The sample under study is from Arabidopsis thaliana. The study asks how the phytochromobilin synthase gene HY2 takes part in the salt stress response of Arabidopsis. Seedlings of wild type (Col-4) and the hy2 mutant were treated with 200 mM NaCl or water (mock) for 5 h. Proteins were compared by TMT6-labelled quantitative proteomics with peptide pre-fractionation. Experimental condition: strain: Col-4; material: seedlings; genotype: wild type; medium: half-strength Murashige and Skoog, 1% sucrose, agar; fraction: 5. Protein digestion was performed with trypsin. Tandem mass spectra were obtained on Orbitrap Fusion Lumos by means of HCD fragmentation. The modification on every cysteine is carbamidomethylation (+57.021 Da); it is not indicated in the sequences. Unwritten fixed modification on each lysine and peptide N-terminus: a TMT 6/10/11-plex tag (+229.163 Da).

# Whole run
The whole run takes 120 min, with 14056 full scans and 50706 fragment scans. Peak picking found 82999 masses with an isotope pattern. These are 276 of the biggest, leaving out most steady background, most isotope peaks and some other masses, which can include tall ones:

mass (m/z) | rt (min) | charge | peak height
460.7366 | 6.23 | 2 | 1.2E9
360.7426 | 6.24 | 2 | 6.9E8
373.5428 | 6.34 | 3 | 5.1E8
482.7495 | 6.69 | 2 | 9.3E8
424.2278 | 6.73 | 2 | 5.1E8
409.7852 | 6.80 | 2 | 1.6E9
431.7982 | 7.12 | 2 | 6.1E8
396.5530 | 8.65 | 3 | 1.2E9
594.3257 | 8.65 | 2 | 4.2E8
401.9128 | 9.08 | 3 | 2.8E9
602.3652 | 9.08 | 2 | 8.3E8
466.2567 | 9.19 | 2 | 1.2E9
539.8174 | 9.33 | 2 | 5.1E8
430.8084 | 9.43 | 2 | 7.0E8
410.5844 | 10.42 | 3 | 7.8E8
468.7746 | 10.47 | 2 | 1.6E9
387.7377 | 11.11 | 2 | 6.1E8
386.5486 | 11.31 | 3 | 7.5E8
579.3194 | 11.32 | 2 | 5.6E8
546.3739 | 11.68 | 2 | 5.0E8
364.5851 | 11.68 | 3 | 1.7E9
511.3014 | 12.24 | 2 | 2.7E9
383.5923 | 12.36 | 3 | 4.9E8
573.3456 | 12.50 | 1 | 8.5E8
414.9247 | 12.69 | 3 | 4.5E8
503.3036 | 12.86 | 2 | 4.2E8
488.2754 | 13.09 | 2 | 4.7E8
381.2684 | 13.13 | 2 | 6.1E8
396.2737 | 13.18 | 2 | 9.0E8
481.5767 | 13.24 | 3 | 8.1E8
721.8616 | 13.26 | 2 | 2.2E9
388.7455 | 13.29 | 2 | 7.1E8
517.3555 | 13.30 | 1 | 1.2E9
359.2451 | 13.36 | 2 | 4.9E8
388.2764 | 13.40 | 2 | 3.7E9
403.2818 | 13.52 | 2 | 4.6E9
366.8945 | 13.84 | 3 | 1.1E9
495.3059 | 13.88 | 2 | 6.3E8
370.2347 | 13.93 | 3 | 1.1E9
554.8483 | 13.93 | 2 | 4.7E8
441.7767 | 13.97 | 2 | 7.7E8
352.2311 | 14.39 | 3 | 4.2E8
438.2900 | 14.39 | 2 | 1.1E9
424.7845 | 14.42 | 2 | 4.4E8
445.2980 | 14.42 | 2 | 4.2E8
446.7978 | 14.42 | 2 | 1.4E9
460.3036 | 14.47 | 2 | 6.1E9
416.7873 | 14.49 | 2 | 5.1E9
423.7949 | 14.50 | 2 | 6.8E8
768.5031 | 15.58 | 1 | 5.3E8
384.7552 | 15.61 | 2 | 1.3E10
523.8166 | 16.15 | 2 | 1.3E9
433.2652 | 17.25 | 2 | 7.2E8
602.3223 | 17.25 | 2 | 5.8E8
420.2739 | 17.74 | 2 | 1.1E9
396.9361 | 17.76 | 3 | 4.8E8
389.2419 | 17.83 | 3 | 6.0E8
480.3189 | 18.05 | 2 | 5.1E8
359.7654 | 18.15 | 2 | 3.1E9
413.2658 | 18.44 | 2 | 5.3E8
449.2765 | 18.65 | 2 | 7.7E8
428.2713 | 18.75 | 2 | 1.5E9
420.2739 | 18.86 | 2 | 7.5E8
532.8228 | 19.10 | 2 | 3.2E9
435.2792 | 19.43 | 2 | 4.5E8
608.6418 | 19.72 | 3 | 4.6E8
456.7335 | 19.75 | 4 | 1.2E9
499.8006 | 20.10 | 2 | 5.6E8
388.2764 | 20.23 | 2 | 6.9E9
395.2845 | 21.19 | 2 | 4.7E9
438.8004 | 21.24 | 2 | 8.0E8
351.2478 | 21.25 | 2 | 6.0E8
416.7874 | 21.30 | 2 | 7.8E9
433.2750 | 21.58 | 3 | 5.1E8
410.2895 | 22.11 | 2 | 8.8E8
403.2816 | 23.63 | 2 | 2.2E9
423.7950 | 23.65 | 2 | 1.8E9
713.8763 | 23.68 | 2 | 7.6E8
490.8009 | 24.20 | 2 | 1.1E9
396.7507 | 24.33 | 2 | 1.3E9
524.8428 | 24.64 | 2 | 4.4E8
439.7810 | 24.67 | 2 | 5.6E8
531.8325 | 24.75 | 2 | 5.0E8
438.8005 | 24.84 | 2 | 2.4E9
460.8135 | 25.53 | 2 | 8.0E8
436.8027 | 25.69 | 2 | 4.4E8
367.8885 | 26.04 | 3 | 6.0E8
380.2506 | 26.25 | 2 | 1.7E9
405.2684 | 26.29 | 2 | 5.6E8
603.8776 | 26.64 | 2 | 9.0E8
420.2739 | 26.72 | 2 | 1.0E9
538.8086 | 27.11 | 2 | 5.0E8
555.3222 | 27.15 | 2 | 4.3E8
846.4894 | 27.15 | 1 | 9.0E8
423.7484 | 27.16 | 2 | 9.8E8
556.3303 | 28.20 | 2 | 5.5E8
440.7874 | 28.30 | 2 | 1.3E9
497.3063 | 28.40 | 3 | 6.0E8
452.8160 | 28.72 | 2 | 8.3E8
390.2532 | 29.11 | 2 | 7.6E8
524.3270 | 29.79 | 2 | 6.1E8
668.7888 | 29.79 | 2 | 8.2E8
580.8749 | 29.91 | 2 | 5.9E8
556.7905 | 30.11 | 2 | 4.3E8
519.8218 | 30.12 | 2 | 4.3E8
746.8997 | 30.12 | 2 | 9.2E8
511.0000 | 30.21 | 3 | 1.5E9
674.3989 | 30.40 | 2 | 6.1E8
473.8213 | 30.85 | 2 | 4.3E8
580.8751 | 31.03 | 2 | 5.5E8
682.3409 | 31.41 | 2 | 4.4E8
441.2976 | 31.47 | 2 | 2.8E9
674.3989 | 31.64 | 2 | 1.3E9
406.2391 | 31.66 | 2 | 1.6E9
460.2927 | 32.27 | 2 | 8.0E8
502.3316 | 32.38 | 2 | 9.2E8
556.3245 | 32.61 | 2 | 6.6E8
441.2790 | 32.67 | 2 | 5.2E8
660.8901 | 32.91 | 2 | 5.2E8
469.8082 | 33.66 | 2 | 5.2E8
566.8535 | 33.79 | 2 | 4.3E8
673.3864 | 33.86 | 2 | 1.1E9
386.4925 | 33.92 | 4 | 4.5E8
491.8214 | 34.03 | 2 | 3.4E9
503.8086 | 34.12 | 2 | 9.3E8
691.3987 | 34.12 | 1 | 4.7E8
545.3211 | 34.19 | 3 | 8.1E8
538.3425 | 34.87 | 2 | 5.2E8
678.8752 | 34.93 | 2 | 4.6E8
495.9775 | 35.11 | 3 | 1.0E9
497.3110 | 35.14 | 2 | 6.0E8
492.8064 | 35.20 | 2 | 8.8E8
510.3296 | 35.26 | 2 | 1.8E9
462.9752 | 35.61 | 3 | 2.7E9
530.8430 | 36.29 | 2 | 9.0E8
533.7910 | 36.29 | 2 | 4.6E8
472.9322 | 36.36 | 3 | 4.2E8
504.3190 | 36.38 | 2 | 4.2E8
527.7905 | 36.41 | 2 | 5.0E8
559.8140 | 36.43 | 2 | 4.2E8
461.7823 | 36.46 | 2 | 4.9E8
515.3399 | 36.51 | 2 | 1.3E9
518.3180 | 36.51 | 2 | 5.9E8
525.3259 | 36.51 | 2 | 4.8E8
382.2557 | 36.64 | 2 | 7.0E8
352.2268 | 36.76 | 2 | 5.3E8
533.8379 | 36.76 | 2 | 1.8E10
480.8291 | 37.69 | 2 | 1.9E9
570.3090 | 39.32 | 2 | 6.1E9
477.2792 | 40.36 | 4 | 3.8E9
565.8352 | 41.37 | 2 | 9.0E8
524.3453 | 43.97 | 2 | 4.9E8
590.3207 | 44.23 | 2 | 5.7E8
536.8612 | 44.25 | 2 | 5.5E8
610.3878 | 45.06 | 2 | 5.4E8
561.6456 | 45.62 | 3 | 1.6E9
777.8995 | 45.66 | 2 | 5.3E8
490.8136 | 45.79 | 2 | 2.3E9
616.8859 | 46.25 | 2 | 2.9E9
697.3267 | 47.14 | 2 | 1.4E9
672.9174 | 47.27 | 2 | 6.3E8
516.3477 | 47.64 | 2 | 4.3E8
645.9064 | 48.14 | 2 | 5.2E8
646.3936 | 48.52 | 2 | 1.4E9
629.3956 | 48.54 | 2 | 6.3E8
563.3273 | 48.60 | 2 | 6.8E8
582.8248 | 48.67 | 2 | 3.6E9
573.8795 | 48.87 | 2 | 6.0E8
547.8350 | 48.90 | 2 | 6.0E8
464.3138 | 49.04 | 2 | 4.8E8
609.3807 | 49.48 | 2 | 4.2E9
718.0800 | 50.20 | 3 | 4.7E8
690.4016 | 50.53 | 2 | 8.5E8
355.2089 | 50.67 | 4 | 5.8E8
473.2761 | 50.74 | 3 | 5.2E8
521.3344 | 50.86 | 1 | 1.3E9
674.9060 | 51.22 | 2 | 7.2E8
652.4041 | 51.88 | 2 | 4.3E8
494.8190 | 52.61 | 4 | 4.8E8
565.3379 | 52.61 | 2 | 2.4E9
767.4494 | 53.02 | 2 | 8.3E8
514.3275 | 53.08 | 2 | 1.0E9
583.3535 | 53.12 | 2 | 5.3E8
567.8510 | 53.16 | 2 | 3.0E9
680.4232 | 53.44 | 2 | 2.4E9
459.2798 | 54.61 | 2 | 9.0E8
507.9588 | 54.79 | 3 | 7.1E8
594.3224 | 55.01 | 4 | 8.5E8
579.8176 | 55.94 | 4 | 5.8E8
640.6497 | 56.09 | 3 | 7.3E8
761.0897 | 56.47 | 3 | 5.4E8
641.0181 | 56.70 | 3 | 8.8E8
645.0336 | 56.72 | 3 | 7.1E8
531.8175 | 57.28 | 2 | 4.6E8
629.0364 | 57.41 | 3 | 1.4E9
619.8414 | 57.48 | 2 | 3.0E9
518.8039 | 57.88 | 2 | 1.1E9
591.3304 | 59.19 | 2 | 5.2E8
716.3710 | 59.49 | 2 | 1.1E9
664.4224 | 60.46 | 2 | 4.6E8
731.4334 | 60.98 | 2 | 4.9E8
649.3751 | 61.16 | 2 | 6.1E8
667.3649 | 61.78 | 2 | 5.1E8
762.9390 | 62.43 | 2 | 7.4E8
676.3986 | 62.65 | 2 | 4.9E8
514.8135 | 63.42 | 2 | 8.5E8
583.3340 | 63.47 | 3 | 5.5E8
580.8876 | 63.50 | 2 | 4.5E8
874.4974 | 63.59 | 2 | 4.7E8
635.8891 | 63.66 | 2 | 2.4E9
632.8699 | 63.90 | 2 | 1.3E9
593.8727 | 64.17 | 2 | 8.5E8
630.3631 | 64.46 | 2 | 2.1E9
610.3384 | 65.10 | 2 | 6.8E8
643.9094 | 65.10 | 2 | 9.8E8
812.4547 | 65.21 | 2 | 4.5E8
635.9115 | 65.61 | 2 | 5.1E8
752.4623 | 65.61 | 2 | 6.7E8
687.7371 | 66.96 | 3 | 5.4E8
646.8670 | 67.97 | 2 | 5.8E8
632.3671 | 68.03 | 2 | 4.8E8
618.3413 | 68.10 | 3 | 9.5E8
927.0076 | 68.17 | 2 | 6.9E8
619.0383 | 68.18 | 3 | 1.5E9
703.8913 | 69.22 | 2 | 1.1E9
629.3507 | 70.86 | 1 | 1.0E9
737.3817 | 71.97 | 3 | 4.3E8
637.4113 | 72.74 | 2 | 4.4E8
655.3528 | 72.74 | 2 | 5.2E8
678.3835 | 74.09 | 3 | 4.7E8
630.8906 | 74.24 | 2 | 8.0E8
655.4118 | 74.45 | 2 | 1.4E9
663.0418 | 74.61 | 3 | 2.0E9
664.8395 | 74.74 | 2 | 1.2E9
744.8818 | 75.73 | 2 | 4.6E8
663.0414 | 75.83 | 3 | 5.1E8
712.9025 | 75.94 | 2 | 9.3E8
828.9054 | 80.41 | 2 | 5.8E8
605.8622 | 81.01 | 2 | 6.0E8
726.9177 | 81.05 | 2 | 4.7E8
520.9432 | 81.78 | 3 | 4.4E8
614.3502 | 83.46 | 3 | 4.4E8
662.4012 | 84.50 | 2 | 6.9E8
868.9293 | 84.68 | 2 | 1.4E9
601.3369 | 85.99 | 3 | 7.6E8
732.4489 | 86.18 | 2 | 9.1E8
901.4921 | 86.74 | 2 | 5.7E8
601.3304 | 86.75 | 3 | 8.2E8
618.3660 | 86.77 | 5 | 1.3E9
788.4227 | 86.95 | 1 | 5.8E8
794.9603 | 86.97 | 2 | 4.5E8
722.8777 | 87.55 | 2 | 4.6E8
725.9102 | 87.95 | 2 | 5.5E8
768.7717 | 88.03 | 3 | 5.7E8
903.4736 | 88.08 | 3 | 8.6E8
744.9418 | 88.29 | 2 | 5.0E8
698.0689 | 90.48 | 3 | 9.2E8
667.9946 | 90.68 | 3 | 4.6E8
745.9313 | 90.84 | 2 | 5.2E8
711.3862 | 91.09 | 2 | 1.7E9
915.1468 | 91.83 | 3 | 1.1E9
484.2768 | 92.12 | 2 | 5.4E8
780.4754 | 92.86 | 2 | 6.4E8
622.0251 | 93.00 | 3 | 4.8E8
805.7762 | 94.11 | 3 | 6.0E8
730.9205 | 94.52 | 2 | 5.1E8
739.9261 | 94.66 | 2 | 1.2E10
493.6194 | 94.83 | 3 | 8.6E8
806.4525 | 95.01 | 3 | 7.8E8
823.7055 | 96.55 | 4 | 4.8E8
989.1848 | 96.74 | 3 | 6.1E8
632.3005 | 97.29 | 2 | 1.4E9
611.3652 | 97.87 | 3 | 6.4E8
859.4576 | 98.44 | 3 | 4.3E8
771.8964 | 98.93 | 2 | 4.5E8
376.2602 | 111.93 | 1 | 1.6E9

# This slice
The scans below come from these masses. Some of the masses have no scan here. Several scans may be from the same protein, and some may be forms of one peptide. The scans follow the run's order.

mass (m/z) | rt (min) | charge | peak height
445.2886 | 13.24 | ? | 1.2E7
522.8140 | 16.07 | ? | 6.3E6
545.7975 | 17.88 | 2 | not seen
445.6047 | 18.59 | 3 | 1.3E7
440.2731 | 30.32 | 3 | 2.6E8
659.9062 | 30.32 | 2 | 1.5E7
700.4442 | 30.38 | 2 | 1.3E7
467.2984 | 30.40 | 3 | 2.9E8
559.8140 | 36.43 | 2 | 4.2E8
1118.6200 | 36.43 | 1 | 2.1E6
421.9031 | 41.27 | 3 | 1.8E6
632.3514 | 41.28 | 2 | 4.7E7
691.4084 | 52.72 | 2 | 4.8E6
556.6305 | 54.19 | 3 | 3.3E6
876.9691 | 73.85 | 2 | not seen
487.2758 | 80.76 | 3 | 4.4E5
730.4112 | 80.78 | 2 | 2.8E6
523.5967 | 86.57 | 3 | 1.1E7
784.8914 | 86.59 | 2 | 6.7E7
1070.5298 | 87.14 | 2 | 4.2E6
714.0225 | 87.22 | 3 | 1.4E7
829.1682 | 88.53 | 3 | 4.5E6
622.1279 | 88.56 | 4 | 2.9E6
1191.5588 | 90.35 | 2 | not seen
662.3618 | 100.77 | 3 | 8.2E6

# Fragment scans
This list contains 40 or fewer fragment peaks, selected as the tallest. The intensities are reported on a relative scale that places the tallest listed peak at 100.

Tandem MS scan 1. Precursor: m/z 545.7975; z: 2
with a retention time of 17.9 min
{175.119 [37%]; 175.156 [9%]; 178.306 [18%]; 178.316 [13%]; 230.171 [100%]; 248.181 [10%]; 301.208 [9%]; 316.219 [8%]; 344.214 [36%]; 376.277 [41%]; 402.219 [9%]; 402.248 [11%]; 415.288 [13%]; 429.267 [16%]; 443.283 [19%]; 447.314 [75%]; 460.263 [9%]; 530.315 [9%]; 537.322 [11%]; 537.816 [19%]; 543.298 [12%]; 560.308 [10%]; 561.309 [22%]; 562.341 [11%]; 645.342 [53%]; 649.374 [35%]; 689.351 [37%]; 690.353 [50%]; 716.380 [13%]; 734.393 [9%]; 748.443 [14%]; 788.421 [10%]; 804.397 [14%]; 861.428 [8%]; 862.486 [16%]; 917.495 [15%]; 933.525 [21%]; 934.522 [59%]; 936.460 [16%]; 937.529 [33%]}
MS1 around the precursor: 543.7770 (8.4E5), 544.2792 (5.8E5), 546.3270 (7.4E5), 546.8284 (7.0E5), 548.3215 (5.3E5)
Possible identities: {"AQMEVQR": 0.85}
Protein: Protein PHR1-LIKE 3 (PHL3, Q8LAJ7) (or a close relative)
Fragment ions: 175.119 y1, 230.171 intact tag, 301.208 b1, 402.248 y3, 429.267 b2, 560.308 b3, 689.351 b4, 788.421 b5

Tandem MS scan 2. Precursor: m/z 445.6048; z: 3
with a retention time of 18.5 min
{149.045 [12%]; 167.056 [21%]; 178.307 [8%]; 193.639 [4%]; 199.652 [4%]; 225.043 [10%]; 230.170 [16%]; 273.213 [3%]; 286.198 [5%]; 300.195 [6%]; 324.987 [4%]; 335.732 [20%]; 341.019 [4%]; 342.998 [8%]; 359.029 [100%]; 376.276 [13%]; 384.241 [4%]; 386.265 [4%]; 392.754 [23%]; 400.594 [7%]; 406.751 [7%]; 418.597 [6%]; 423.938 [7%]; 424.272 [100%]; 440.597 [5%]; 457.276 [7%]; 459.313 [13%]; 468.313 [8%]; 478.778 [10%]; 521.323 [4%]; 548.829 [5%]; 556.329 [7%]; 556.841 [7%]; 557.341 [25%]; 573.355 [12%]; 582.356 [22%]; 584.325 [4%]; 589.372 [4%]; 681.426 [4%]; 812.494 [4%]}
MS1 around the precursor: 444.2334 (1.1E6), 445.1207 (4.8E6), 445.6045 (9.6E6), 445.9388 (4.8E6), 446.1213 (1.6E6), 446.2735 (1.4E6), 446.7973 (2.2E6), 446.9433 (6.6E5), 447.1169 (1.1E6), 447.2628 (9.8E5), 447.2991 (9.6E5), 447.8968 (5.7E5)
Possible identities: {"RVNVNM[Oxidation]K": 0.90}
Protein: Large ribosomal subunit protein uL4z (RPL4A, Q9SF40) (or a close relative)
Fragment ions: 193.639 b1 2+, 230.170 intact tag, 300.195 b3 2+, 376.276 y1, 406.751 b5 2+, 424.272 precursor-CH4SO 3+, 459.313 y2-CH4SO, 468.313 b2-NH3, 573.355 y3-CH4SO, 582.356 b3-NH3, 681.426 b4-NH3, 812.494 b5

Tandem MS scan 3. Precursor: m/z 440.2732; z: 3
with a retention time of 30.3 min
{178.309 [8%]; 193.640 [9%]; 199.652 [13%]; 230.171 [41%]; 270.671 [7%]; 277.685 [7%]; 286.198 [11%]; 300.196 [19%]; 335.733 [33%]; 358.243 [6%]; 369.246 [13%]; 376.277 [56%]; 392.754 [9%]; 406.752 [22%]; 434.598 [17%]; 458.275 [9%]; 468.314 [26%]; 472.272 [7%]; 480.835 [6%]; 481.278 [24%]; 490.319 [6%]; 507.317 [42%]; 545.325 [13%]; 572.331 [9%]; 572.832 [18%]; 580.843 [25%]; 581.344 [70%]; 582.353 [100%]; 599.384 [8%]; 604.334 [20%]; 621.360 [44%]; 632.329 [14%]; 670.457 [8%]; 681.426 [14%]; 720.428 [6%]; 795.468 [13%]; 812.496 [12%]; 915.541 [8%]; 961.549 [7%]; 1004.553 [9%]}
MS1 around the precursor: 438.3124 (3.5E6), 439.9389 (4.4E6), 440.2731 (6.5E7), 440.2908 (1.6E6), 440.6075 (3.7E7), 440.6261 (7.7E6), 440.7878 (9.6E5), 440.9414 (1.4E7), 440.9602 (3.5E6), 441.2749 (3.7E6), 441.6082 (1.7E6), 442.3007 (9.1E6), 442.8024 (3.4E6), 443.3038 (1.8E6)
Relative to scan 2, the neutral mass is about 15.99 Da lighter. The peaks in common include that scan's b1 2+, b3 2+, b5, b5 2+ and y1.
Possible identities: {"RVNVNMK": 0.99}
Protein: Large ribosomal subunit protein uL4z (RPL4A, Q9SF40) (or a close relative)
Fragment ions: 193.640 b1 2+, 230.171 intact tag, 300.196 b3 2+, 376.277 y1, 406.752 b5 2+, 434.598 precursor-NH3 3+, 468.314 b2-NH3, 472.272 b6 2+, 507.317 y2, 582.353 b3-NH3, 599.384 b3, 604.334 y3-NH3, 621.360 y3, 681.426 b4-NH3, 720.428 y4, 795.468 b5-NH3, 812.496 b5

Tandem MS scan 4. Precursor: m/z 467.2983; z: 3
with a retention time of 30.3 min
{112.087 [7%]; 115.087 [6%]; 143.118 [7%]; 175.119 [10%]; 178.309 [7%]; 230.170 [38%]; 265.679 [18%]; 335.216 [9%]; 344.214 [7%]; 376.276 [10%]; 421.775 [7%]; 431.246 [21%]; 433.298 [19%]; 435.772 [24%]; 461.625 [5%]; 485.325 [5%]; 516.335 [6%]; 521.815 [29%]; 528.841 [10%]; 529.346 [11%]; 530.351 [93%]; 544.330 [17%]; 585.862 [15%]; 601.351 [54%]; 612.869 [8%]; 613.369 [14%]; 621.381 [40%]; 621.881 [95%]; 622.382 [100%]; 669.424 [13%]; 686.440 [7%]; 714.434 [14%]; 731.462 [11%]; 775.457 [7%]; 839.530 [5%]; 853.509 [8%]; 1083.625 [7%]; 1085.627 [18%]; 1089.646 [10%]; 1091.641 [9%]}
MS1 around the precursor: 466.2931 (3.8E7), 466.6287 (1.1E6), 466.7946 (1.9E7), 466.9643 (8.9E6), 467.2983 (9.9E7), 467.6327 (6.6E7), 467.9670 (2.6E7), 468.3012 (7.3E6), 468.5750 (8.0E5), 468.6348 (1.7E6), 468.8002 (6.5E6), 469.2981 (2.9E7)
Possible identities: {"NSIGIRPGK": 0.99}
Protein: Large ribosomal subunit protein uL4z (RPL4A, Q9SF40) (or a close relative)
Fragment ions: 112.087 immonium R-NH3, 230.170 intact tag, 265.679 y3 2+, 335.216 y4-NH3 2+, 344.214 b1, 376.276 y1, 431.246 b2, 433.298 y2, 435.772 b6 2+, 461.625 precursor-NH3 3+, 485.325 y7 2+, 516.335 a3, 528.841 y8 2+, 529.346 y8 2+ M+1, 530.351 y3, 544.330 b3, 601.351 b4, 669.424 y4-NH3, 686.440 a5, 714.434 b5, 839.530 y6-NH3, 853.509 b6-NH3

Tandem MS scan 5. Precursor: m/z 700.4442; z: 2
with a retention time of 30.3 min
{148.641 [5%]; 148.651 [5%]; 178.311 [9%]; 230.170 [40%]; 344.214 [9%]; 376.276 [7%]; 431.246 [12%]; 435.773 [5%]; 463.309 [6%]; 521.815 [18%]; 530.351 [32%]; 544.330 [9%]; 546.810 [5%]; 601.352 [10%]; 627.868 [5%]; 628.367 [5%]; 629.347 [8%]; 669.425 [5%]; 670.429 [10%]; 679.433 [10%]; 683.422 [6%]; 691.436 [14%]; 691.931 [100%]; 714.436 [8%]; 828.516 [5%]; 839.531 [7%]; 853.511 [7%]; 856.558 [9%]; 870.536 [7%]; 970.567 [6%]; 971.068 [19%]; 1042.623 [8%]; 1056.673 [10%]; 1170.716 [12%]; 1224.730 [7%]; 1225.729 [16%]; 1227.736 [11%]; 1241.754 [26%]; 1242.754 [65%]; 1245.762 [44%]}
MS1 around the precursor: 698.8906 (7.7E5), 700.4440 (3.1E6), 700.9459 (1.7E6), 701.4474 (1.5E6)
The same neutral mass as scan 4, at another charge and at about the same time. Recurring here: that scan's b1, b2, b3, b4, b5, b6 2+, y1 and y3.
Possible identities: {"NSIGIRPGK": 0.99}
Protein: Large ribosomal subunit protein uL4z (RPL4A, Q9SF40) (or a close relative)
Fragment ions: 230.170 intact tag, 344.214 b1, 376.276 y1, 431.246 b2, 435.773 b6 2+, 530.351 y3, 544.330 b3, 601.352 b4, 669.425 y4-NH3, 691.436 precursor-H2O 2+, 691.931 precursor-NH3 2+, 714.436 b5, 839.531 y6-NH3, 853.511 b6-NH3, 856.558 y6, 870.536 b6, 1056.673 y8

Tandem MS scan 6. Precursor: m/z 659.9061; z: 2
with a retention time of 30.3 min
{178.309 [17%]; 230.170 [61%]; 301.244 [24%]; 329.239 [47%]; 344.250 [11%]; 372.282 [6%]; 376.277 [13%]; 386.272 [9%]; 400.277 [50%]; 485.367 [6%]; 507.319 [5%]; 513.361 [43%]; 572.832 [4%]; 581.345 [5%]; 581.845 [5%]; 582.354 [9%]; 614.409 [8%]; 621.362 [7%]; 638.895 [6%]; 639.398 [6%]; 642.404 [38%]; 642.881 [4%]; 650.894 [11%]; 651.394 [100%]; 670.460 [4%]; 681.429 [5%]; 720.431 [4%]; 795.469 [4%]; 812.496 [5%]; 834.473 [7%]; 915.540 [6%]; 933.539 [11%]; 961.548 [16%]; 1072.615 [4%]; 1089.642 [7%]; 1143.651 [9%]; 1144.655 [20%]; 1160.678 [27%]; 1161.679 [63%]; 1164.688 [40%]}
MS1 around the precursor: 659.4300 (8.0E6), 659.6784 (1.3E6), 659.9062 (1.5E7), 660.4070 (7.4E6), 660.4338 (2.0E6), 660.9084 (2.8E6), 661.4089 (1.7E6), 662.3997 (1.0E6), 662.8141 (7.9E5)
The same neutral mass as scan 3, at another charge and at about the same time. Recurring here: scan 3's b5, y1, y2, y3 and y4.
Possible identities: {"RVNVNMK": 0.99}
Protein: Large ribosomal subunit protein uL4z (RPL4A, Q9SF40) (or a close relative)
Fragment ions: 230.170 intact tag, 376.277 y1, 386.272 b1, 507.319 y2, 582.354 b3-NH3, 621.362 y3, 651.394 precursor-NH3 2+, 681.429 b4-NH3, 720.431 y4, 795.469 b5-NH3, 812.496 b5, 834.473 y5, 933.539 y6

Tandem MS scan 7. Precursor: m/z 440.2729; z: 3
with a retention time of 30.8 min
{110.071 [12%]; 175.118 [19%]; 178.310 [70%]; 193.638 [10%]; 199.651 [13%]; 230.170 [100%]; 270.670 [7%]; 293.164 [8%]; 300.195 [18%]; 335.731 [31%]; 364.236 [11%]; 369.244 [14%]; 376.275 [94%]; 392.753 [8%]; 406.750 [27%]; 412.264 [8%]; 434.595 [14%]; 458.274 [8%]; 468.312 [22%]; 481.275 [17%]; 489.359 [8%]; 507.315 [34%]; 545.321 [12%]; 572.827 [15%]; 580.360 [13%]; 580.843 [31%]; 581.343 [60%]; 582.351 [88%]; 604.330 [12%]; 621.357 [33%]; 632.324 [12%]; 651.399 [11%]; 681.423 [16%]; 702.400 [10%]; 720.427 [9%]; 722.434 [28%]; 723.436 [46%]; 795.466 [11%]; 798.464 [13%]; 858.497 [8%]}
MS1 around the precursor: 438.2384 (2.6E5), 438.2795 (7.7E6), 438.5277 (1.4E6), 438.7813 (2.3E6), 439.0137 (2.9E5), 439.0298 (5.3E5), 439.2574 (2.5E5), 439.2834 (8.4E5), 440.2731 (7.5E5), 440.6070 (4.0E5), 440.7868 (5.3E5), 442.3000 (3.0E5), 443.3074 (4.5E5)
Same neutral mass as scan 6, in a different charge state and at about the same time. Shared peaks include that scan's y1, y2, y3 and y4.
Possible identities: {"RVNVNMK": 0.99}
Protein: Large ribosomal subunit protein uL4z (RPL4A, Q9SF40) (or a close relative)
Fragment ions: 193.638 b1 2+, 230.170 intact tag, 300.195 b3 2+, 376.275 y1, 406.750 b5 2+, 434.595 precursor-NH3 3+, 468.312 b2-NH3, 507.315 y2, 582.351 b3-NH3, 604.330 y3-NH3, 621.357 y3, 681.423 b4-NH3, 720.427 y4, 795.466 b5-NH3

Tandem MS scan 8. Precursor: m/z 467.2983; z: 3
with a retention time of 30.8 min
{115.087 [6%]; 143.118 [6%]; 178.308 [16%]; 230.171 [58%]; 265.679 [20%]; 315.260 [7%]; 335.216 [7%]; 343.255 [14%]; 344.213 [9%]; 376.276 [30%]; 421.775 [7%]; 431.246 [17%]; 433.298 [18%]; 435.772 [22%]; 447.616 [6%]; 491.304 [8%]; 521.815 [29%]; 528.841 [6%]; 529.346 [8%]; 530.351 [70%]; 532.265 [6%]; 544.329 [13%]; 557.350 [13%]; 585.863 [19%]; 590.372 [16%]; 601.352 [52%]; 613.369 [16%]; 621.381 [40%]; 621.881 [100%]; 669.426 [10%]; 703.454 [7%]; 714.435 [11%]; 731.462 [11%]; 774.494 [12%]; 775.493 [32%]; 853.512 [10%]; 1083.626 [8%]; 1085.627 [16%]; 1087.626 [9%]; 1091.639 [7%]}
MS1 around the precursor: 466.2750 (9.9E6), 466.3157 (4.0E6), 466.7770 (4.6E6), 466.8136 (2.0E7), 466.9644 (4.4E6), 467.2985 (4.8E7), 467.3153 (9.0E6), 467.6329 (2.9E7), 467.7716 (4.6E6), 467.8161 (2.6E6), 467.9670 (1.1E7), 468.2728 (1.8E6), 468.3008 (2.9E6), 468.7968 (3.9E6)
Same precursor as scan 4. Recurring here: that scan's b4, b5, b6 2+, y1, y2, y3, y3 2+ and y8 2+.
Possible identities: {"NSIGIRPGK": 0.99}
Protein: Large ribosomal subunit protein uL4z (RPL4A, Q9SF40) (or a close relative)
Fragment ions: 230.171 intact tag, 265.679 y3 2+, 335.216 y4-NH3 2+, 344.213 b1, 376.276 y1, 431.246 b2, 433.298 y2, 435.772 b6 2+, 528.841 y8 2+, 529.346 y8 2+ M+1, 530.351 y3, 544.329 b3, 601.352 b4, 669.426 y4-NH3, 714.435 b5, 853.512 b6-NH3

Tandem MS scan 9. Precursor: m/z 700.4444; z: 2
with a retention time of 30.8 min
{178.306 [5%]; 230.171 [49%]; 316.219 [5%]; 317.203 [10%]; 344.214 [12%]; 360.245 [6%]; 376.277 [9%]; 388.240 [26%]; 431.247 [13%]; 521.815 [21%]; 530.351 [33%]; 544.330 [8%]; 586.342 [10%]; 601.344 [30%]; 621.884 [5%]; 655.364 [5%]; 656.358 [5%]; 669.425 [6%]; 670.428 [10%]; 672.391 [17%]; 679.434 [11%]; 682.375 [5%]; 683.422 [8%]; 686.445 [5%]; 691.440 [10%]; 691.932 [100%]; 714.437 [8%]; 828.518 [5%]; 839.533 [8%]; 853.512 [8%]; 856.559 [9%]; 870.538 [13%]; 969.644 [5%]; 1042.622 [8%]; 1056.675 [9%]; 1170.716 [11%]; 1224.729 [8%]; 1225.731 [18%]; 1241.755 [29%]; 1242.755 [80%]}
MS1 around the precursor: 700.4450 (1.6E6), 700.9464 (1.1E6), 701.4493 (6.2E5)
Same precursor as scan 5. The peaks in common include scan 5's b2, b3, b5, b6, y1, y3, y6 and y8.
Possible identities: {"NSIGIRPGK": 0.99}
Protein: Large ribosomal subunit protein uL4z (RPL4A, Q9SF40) (or a close relative)
Fragment ions: 230.171 intact tag, 316.219 a1, 344.214 b1, 376.277 y1, 431.247 b2, 530.351 y3, 544.330 b3, 669.425 y4-NH3, 686.445 a5, 691.440 precursor-H2O 2+, 691.932 precursor-NH3 2+, 714.437 b5, 839.533 y6-NH3, 853.512 b6-NH3, 856.559 y6, 870.538 b6, 969.644 y7, 1056.675 y8

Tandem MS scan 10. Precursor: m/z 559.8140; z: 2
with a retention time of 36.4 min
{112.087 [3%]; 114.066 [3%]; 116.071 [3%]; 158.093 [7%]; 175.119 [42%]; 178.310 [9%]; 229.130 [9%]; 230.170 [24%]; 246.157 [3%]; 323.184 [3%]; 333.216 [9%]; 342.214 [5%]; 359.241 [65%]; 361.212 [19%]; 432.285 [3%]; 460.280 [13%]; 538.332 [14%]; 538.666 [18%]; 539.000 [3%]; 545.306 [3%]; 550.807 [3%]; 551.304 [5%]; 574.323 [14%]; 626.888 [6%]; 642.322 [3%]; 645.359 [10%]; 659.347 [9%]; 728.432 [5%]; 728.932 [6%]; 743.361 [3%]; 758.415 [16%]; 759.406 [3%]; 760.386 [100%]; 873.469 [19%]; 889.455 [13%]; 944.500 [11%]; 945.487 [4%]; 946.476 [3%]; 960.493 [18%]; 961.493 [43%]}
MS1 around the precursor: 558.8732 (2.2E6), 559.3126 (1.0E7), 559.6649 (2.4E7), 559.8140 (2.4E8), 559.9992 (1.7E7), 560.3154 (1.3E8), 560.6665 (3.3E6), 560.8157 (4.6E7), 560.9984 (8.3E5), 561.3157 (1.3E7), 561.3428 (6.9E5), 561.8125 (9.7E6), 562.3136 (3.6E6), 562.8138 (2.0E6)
Possible identities: {"MVNADLAR": 0.99}
Protein: Large ribosomal subunit protein uL4z (RPL4A, Q9SF40) (or a close relative)
Fragment ions: 112.087 immonium R-NH3, 158.093 y1-NH3, 175.119 y1, 229.130 y2-NH3, 230.170 intact tag, 246.157 y2, 333.216 a1, 342.214 y3-NH3, 359.241 y3, 361.212 b1, 432.285 a2, 460.280 b2, 545.306 y5, 550.807 precursor-H2O 2+, 551.304 precursor-NH3 2+, 574.323 b3, 642.322 y6-NH3, 645.359 b4, 659.347 y6, 743.361 b5-NH3, 758.415 y7, 760.386 b5, 873.469 b6, 944.500 b7

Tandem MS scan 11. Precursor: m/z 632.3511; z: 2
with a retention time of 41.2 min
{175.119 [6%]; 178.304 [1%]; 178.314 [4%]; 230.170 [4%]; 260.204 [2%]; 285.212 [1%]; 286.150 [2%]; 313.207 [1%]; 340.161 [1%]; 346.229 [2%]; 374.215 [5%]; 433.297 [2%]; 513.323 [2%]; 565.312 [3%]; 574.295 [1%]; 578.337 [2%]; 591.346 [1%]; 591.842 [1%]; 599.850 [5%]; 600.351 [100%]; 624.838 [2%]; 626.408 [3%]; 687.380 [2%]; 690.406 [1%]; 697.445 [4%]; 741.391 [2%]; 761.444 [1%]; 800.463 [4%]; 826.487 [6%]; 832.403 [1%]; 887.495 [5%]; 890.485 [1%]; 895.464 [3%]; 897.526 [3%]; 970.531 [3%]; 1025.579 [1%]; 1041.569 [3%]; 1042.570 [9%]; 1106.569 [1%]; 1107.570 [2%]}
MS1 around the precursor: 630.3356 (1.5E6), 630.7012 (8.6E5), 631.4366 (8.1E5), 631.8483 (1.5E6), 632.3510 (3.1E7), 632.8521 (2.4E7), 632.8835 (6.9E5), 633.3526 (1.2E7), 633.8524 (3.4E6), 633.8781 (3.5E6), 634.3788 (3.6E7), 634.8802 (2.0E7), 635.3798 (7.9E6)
Possible identities: {"M[Oxidation]SLLAEAQR": 0.90}
Protein: Large ribosomal subunit protein uL4z (RPL4A, Q9SF40)
Fragment ions: 175.119 y1, 230.170 intact tag, 286.150 y2-NH3, 374.215 y3, 513.323 b3-CH4SO, 574.295 y5, 600.351 precursor-CH4SO 2+, 626.408 b4-CH4SO, 687.380 y6, 690.406 b4, 697.445 b5-CH4SO, 761.444 b5, 800.463 y7, 826.487 b6-CH4SO, 887.495 y8, 890.485 b6, 897.526 b7-CH4SO, 1025.579 b8-CH4SO

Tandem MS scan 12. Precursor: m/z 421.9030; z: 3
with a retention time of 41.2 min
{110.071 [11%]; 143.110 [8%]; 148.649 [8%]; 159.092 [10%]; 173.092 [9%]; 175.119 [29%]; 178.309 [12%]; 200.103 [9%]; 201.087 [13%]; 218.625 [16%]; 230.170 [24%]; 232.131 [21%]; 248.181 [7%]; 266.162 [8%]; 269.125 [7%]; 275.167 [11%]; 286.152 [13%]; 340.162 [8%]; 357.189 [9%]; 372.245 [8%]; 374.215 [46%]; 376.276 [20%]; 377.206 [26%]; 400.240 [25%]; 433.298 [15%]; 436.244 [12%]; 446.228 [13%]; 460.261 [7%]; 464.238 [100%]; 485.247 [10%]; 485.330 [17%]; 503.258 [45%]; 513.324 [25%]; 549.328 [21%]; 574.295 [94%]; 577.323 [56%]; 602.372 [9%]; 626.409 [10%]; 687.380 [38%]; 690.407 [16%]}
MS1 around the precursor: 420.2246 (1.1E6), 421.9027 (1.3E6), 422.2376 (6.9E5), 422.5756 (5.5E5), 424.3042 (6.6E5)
Same neutral mass as scan 11, in a different charge state and at about the same time. The peaks in common include that scan's b4, y1, y3, y5 and y6.
Possible identities: {"M[Oxidation]SLLAEAQR": 0.99}
Protein: Large ribosomal subunit protein uL4z (RPL4A, Q9SF40)
Fragment ions: 173.092 AE-CO internal, 175.119 y1, 200.103 AQ internal, 201.087 AE internal, 230.170 intact tag, 286.152 y2-NH3, 357.189 y3-NH3, 374.215 y3, 377.206 b1, 400.240 b2-CH4SO, 436.244 a2, 446.228 b2-H2O, 464.238 b2, 485.247 y4-H2O, 503.258 y4, 513.324 b3-CH4SO, 549.328 a3, 574.295 y5, 577.323 b3, 626.409 b4-CH4SO, 687.380 y6, 690.407 b4

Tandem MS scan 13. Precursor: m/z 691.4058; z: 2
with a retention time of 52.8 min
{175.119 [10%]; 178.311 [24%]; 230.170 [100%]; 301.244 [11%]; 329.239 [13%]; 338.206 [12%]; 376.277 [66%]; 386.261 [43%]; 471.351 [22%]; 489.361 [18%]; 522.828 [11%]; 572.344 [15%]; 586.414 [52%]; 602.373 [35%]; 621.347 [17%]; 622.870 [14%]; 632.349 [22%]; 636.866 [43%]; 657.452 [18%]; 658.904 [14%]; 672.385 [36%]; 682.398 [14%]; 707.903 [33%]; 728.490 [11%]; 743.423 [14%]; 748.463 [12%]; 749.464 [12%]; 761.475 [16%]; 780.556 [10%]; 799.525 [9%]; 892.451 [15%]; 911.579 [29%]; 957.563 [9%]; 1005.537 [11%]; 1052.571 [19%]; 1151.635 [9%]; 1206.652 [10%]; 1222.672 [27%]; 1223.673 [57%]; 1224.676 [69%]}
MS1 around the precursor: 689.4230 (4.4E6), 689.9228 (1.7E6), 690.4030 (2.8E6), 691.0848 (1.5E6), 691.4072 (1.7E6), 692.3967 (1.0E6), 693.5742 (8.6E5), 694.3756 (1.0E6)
Possible identities: {"YLDGQSIK": 0.55}
Protein: Leucine--tRNA ligase, chloroplastic/mitochondrial (EMB2369, Q9XEA0), if the peptide is right
Fragment ions: 230.170 intact tag, 376.277 y1, 471.351 y2-H2O, 489.361 y2, 621.347 b3, 682.398 precursor-H2O 2+, 761.475 y5
Further peaks fit a co-eluting peptide: DSKPSVAEAAAPLK [z=3] - 586.414 y3, 657.452 y4, 728.490 y5, 799.525 y6

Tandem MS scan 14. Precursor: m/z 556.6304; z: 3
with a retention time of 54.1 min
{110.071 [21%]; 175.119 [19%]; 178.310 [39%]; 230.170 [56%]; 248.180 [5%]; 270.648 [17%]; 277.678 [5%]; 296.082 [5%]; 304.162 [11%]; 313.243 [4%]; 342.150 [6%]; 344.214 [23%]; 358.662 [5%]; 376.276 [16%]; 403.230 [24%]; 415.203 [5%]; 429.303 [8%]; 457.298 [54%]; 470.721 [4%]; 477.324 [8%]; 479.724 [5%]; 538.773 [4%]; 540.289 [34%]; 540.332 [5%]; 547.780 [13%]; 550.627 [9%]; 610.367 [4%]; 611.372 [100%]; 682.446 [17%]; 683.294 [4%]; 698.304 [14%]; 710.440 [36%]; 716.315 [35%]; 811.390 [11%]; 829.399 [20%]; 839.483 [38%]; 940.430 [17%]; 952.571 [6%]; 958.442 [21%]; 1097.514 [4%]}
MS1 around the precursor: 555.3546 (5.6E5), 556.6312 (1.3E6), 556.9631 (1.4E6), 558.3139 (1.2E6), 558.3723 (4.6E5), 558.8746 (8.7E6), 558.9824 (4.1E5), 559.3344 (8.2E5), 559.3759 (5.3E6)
Possible identities: {"NLPGVELCH[Oxidation]VER": 0.85}
Protein: Large ribosomal subunit protein uL4z (RPL4A, Q9SF40) (or a close relative)
Fragment ions: 110.071 immonium H, 175.119 y1, 230.170 intact tag, 304.162 y2, 344.214 b1, 358.662 y5 2+, 403.230 y3, 415.203 y6 2+, 429.303 a2, 457.298 b2, 470.721 y7-H2O 2+, 479.724 y7 2+, 550.627 precursor-H2O 3+, 611.372 b4, 682.446 a5, 698.304 y5-H2O, 710.440 b5, 716.315 y5, 811.390 y6-H2O, 829.399 y6, 839.483 b6, 940.430 y7-H2O, 952.571 b7, 958.442 y7, 1097.514 y9-NH3

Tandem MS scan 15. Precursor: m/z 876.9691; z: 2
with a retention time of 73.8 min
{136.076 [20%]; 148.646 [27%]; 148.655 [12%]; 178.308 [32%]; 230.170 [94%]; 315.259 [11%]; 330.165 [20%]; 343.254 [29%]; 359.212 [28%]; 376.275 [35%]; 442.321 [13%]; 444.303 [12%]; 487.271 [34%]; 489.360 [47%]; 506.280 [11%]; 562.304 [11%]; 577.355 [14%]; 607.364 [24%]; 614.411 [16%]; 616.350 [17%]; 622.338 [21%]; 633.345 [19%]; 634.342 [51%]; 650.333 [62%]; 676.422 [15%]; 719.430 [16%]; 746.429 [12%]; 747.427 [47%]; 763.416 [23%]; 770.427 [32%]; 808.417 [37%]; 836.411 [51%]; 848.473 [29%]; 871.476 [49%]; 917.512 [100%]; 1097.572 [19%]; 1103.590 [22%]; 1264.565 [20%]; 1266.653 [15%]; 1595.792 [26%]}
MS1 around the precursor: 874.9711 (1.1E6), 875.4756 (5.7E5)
Possible identities: {"EQYWPSEN[Deamidated]LK": 0.98}
Protein: GDP-mannose 3,5-epimerase (At5g28840, Q93VR3)
Fragment ions: 136.076 immonium Y, 230.170 intact tag, 359.212 b1, 376.275 y1, 487.271 b2, 489.360 y2, 622.338 a3, 650.333 b3, 808.417 a4, 836.411 b4, 917.512 y6, 1103.590 y7, 1264.565 b8, 1266.653 y8

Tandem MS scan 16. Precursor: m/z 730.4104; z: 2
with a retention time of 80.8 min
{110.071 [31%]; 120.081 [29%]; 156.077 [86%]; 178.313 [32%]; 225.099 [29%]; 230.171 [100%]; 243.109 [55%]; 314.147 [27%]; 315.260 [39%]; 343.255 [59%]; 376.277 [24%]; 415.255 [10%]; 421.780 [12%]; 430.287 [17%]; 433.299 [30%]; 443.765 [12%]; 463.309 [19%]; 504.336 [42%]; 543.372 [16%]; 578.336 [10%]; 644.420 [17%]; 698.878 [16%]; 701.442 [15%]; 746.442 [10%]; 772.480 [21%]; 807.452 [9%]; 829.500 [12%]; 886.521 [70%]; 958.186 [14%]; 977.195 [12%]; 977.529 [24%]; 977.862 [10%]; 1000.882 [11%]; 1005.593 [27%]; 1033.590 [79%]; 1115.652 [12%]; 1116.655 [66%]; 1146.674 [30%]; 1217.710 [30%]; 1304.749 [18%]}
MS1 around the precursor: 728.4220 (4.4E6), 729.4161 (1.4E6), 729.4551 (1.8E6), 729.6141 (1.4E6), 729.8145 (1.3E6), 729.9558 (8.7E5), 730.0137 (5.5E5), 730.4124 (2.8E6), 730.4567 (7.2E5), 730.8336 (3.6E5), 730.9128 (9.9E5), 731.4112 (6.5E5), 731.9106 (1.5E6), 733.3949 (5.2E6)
Possible identities: {"ISITGAGGFIASH": 0.99}
Protein: GDP-mannose 3,5-epimerase (At5g28840, Q93VR3)
Fragment ions: 110.071 immonium H, 120.081 immonium F, 156.077 y1, 225.099 y2-H2O, 230.171 intact tag, 243.109 y2, 314.147 y3, 315.260 a1, 343.255 b1, 430.287 b2, 543.372 b3, 644.420 b4, 701.442 b5, 772.480 b6, 829.500 b7, 886.521 b8, 1005.593 a9, 1033.590 b9, 1146.674 b10, 1217.710 b11, 1304.749 b12

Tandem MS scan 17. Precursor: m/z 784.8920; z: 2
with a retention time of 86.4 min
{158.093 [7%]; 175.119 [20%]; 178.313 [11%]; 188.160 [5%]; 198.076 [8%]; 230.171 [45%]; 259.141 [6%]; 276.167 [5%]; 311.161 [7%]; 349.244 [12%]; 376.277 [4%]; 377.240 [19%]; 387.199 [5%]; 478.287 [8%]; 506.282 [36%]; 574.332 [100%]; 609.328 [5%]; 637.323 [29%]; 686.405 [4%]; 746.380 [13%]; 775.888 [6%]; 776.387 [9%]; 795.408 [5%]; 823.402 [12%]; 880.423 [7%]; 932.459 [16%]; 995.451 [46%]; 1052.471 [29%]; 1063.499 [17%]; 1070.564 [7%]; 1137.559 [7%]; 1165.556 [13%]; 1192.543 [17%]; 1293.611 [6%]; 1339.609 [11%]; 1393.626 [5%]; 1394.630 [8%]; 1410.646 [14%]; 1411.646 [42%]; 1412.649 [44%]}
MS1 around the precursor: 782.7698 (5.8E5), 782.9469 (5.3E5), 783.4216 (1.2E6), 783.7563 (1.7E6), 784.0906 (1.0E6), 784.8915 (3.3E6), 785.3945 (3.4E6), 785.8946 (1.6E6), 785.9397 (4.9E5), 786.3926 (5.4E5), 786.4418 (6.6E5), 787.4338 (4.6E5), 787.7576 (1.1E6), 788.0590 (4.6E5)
Possible identities: {"FEMWGDGLQTR": 0.99}
Protein: GDP-mannose 3,5-epimerase (At5g28840, Q93VR3)
Fragment ions: 158.093 y1-NH3, 175.119 y1, 230.171 intact tag, 259.141 y2-NH3, 276.167 y2, 349.244 a1, 377.240 b1, 387.199 y3-NH3, 478.287 a2, 506.282 b2, 574.332 y5, 609.328 a3, 637.323 b3, 746.380 y7, 775.888 precursor-H2O 2+, 776.387 precursor-H2O 2+ M+1, 795.408 a4, 823.402 b4, 880.423 b5, 932.459 y8, 995.451 b6, 1052.471 b7, 1063.499 y9, 1137.559 a8, 1165.556 b8, 1192.543 y10, 1293.611 b9

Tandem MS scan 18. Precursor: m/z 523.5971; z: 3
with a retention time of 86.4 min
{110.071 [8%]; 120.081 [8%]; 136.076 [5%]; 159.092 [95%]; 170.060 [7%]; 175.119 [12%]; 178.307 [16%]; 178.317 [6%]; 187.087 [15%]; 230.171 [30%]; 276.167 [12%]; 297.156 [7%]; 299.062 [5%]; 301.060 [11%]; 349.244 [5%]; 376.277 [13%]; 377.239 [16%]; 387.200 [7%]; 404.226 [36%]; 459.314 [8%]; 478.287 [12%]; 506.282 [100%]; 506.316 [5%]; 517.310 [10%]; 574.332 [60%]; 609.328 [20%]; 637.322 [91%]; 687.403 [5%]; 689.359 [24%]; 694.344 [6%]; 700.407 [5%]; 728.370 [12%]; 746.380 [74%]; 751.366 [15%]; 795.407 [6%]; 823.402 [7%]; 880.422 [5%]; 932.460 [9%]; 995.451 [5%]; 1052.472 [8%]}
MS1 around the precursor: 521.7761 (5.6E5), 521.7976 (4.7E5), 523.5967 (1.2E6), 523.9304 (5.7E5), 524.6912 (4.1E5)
Same neutral mass as scan 17, in a different charge state and at about the same time. The peaks in common include that scan's b5, b6, b7, y1, y2, y5, y7 and y8.
Possible identities: {"FEMWGDGLQTR": 0.99}
Protein: GDP-mannose 3,5-epimerase (At5g28840, Q93VR3)
Fragment ions: 120.081 immonium F, 159.092 immonium W, 175.119 y1, 230.171 intact tag, 276.167 y2, 349.244 a1, 377.239 b1, 387.200 y3-NH3, 404.226 y3, 478.287 a2, 506.282 b2, 517.310 y4, 574.332 y5, 609.328 a3, 637.322 b3, 689.359 y6, 728.370 y7-H2O, 746.380 y7, 795.407 a4, 823.402 b4, 880.422 b5, 932.460 y8, 995.451 b6, 1052.472 b7

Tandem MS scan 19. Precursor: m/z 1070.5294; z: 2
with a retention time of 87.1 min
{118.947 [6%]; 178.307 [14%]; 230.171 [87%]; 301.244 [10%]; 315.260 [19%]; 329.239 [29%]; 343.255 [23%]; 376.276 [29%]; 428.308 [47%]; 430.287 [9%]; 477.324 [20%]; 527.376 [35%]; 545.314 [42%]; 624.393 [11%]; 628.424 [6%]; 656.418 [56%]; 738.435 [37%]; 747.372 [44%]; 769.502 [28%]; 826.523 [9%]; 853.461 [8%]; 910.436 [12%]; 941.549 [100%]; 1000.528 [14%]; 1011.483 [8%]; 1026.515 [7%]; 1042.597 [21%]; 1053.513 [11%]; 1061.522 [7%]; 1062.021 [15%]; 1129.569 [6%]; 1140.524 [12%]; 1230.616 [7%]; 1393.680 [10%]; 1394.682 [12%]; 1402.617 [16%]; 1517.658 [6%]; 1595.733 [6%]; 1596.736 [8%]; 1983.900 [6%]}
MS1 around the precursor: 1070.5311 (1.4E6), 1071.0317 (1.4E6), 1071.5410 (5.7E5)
Possible identities: {"ISDSDYTEFDNFTK": 0.99}
Protein: Large ribosomal subunit protein uL4z (RPL4A, Q9SF40) (or a close relative)
Fragment ions: 230.171 intact tag, 315.260 a1, 343.255 b1, 376.276 y1, 430.287 b2, 477.324 y2, 545.314 b3, 624.393 y3, 738.435 y4, 747.372 b5, 853.461 y5, 910.436 b6, 1000.528 y6, 1011.483 b7, 1061.522 precursor-H2O 2+, 1062.021 precursor-NH3 2+, 1129.569 y7, 1140.524 b8, 1230.616 y8, 1393.680 y9, 1394.682 y9 M+1, 1402.617 b10, 1595.733 y11, 1596.736 y11 M+1

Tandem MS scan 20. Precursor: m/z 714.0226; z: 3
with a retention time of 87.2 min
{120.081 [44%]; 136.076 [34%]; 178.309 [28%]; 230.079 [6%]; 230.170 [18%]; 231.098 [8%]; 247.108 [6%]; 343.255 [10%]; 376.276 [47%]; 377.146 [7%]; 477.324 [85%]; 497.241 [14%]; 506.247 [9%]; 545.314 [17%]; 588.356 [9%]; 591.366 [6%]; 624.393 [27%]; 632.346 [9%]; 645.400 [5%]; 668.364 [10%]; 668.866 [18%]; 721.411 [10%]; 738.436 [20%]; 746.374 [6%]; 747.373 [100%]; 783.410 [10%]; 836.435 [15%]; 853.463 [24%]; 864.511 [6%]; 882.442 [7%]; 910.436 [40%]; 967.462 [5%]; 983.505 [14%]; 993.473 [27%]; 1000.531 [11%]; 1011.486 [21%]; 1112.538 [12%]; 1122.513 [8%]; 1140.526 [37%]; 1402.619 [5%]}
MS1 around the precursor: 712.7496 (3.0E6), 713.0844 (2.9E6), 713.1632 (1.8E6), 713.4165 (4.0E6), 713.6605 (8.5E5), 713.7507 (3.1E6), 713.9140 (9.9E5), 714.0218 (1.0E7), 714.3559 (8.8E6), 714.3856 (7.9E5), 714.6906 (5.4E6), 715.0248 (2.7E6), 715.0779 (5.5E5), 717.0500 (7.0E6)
The same neutral mass as scan 19, at another charge and at about the same time. Shared peaks include scan 19's b8, b10, y1, y2, y3, y4, y5 and y6.
Possible identities: {"ISDSDYTEFDNFTK": 0.99}
Protein: Large ribosomal subunit protein uL4z (RPL4A, Q9SF40) (or a close relative)
Fragment ions: 120.081 immonium F, 136.076 immonium Y, 230.079 DN internal, 230.170 intact tag, 231.098 TE internal, 343.255 b1, 376.276 y1, 377.146 FDN internal, 477.324 y2, 545.314 b3, 624.393 y3, 632.346 b4, 721.411 y4-NH3, 738.436 y4, 747.373 b5, 836.435 y5-NH3, 853.463 y5, 882.442 a6, 910.436 b6, 983.505 y6-NH3, 993.473 b7-H2O, 1000.531 y6, 1011.486 b7, 1112.538 y7-NH3, 1122.513 b8-H2O, 1140.526 b8, 1402.619 b10

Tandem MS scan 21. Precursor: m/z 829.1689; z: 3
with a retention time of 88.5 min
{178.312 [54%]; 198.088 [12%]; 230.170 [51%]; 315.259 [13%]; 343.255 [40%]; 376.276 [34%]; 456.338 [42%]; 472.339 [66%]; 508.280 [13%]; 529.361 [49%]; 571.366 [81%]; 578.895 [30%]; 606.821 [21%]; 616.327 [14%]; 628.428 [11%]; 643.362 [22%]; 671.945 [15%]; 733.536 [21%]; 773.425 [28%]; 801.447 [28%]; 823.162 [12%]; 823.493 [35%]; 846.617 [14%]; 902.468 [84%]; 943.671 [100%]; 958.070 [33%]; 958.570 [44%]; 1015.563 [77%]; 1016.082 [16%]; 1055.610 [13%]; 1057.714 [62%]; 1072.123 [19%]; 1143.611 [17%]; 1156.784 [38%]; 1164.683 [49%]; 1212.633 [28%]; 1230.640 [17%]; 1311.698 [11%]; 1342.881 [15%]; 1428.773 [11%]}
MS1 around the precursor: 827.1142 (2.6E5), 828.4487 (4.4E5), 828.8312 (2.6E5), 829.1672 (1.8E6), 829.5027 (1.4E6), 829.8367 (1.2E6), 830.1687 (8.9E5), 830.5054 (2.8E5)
Possible identities: {"IIN[Deamidated]SDEIQSVVNPIKK": 0.99}
Protein: Large ribosomal subunit protein uL4z (RPL4A, Q9SF40)
Fragment ions: 230.170 intact tag, 315.259 a1, 343.255 b1, 376.276 y1, 456.338 b2, 472.339 y4 2+, 529.361 y5 2+, 571.366 b3, 578.895 y6 2+, 628.428 y7 2+, 671.945 y8 2+, 733.536 y2, 773.425 b5, 823.162 precursor-H2O 3+, 823.493 precursor-NH3 3+, 846.617 y3, 902.468 b6, 943.671 y4, 958.070 y13 2+, 958.570 y13 2+ M+1, 1055.610 b15 2+, 1057.714 y5, 1072.123 y15 2+, 1143.611 b8, 1156.784 y6, 1212.633 b9-H2O, 1230.640 b9, 1311.698 b10-H2O, 1342.881 y8, 1428.773 b11

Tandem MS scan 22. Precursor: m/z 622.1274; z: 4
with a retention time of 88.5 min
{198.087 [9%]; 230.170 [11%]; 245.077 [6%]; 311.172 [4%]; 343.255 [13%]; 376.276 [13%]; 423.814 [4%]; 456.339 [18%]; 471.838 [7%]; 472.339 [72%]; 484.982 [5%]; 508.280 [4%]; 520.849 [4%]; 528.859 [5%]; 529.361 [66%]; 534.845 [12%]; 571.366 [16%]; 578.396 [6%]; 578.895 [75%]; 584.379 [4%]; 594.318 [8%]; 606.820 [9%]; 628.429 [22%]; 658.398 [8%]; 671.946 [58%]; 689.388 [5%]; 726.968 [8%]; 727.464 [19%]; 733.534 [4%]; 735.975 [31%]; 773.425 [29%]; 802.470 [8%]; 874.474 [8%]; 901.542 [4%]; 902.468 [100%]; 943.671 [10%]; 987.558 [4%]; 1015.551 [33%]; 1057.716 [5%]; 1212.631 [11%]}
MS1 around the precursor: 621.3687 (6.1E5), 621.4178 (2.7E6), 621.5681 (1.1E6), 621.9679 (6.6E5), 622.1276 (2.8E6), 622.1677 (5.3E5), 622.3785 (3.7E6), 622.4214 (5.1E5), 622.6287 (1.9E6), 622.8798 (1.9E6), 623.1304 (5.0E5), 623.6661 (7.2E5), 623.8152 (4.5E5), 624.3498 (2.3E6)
Same neutral mass as scan 21, in a different charge state and at about the same time. The peaks in common include scan 21's y2, y4, y4 2+, y5, y5 2+, y6 2+, y7 2+ and y8 2+.
Possible identities: {"IIN[Deamidated]SDEIQSVVNPIKK": 0.99}
Protein: Large ribosomal subunit protein uL4z (RPL4A, Q9SF40)
Fragment ions: 230.170 intact tag, 245.077 DE internal, 311.172 VNP internal, 343.255 b1, 376.276 y1, 423.814 y3 2+, 456.339 b2, 472.339 y4 2+, 520.849 y5-NH3 2+, 529.361 y5 2+, 571.366 b3, 578.895 y6 2+, 628.429 y7 2+, 658.398 b4, 671.946 y8 2+, 726.968 y9-H2O 2+, 727.464 y9-NH3 2+, 733.534 y2, 735.975 y9 2+, 773.425 b5, 874.474 a6, 902.468 b6, 943.671 y4, 987.558 a7, 1015.551 b7, 1057.716 y5, 1212.631 b9-H2O

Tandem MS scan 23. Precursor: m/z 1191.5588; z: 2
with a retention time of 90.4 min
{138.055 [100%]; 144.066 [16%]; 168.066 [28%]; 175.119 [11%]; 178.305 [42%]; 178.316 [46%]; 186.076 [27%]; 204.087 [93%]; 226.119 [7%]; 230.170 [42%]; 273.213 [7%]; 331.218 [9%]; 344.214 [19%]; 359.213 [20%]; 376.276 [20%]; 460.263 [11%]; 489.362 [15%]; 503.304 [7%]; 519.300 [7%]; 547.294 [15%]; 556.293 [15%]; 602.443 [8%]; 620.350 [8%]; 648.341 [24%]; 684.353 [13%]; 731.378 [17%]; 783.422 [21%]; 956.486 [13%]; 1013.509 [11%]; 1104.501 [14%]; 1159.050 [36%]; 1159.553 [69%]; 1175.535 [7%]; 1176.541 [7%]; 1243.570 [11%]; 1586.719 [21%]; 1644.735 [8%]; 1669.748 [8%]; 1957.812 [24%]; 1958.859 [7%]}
Possible identities: {"ETSTM[Oxidation]PQWAGSCWYYLR as its M+1 isotope": 0.90}
Protein: Leucine--tRNA ligase, chloroplastic/mitochondrial (EMB2369, Q9XEA0)
Fragment ions: 175.119 y1, 230.170 intact tag, 331.218 a1, 359.213 b1, 460.263 b2, 519.300 a3, 547.294 b3, 620.350 a4, 648.341 b4, 731.378 b5-CH4SO, 956.486 b7-CH4SO, 1104.501 y8, 1159.050 precursor-CH4SO 2+, 1159.553 precursor-CH4SO 2+ M+1, 1175.535 y9, 1176.541 y9 M+1, 1586.719 y12

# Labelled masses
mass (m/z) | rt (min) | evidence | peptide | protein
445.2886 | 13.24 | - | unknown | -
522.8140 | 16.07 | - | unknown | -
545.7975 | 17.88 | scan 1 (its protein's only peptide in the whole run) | AQMEVQR | PHL3 (or a close relative) (rests on one peptide)
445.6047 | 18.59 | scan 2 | RVNVNM[Oxidation]K | RPL4A (or a close relative)
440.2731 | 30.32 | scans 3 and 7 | RVNVNMK | RPL4A (or a close relative)
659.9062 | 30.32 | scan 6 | RVNVNMK | RPL4A (or a close relative)
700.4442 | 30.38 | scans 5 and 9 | NSIGIRPGK | RPL4A (or a close relative)
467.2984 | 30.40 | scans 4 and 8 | NSIGIRPGK | RPL4A (or a close relative)
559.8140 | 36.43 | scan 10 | MVNADLAR | RPL4A (or a close relative)
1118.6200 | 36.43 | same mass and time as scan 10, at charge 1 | MVNADLAR | RPL4A (or a close relative)
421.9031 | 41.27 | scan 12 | M[Oxidation]SLLAEAQR | RPL4A
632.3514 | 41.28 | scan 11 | M[Oxidation]SLLAEAQR | RPL4A
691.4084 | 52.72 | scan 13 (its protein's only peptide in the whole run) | YLDGQSIK (uncertain) | EMB2369, if the peptide is right (rests on one peptide)
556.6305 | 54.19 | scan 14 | NLPGVELCH[Oxidation]VER | RPL4A (or a close relative)
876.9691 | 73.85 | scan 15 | EQYWPSEN[Deamidated]LK | At5g28840
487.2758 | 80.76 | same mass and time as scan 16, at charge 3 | ISITGAGGFIASH | At5g28840
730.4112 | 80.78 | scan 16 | ISITGAGGFIASH | At5g28840
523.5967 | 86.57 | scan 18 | FEMWGDGLQTR | At5g28840
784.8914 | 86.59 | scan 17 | FEMWGDGLQTR | At5g28840
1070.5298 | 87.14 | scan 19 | ISDSDYTEFDNFTK | RPL4A (or a close relative)
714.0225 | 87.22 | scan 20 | ISDSDYTEFDNFTK | RPL4A (or a close relative)
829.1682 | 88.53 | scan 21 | IIN[Deamidated]SDEIQSVVNPIKK | RPL4A
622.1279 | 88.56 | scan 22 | IIN[Deamidated]SDEIQSVVNPIKK | RPL4A
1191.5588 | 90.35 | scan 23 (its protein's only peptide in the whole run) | ETSTM[Oxidation]PQWAGSCWYYLR as its M+1 isotope | EMB2369 (rests on one peptide)
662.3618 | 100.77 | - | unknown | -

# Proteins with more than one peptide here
- Scans 2, 3, 4, 5, 6, 7, 8, 9, 10, 11, 12, 14, 19, 20, 21 and 22: 7 peptides of Large ribosomal subunit protein uL4z (RPL4A, Q9SF40). These scans cover residues 119-125, 190-198, 229-240, 290-313, 344-352 and 387-400 of its 406 residues. 5 of the peptides could also come from a close relative.
- Scans 15, 16, 17 and 18: 3 peptides of GDP-mannose 3,5-epimerase (At5g28840, Q93VR3). These scans cover residues 20-42 and 233-243 of its 377 residues.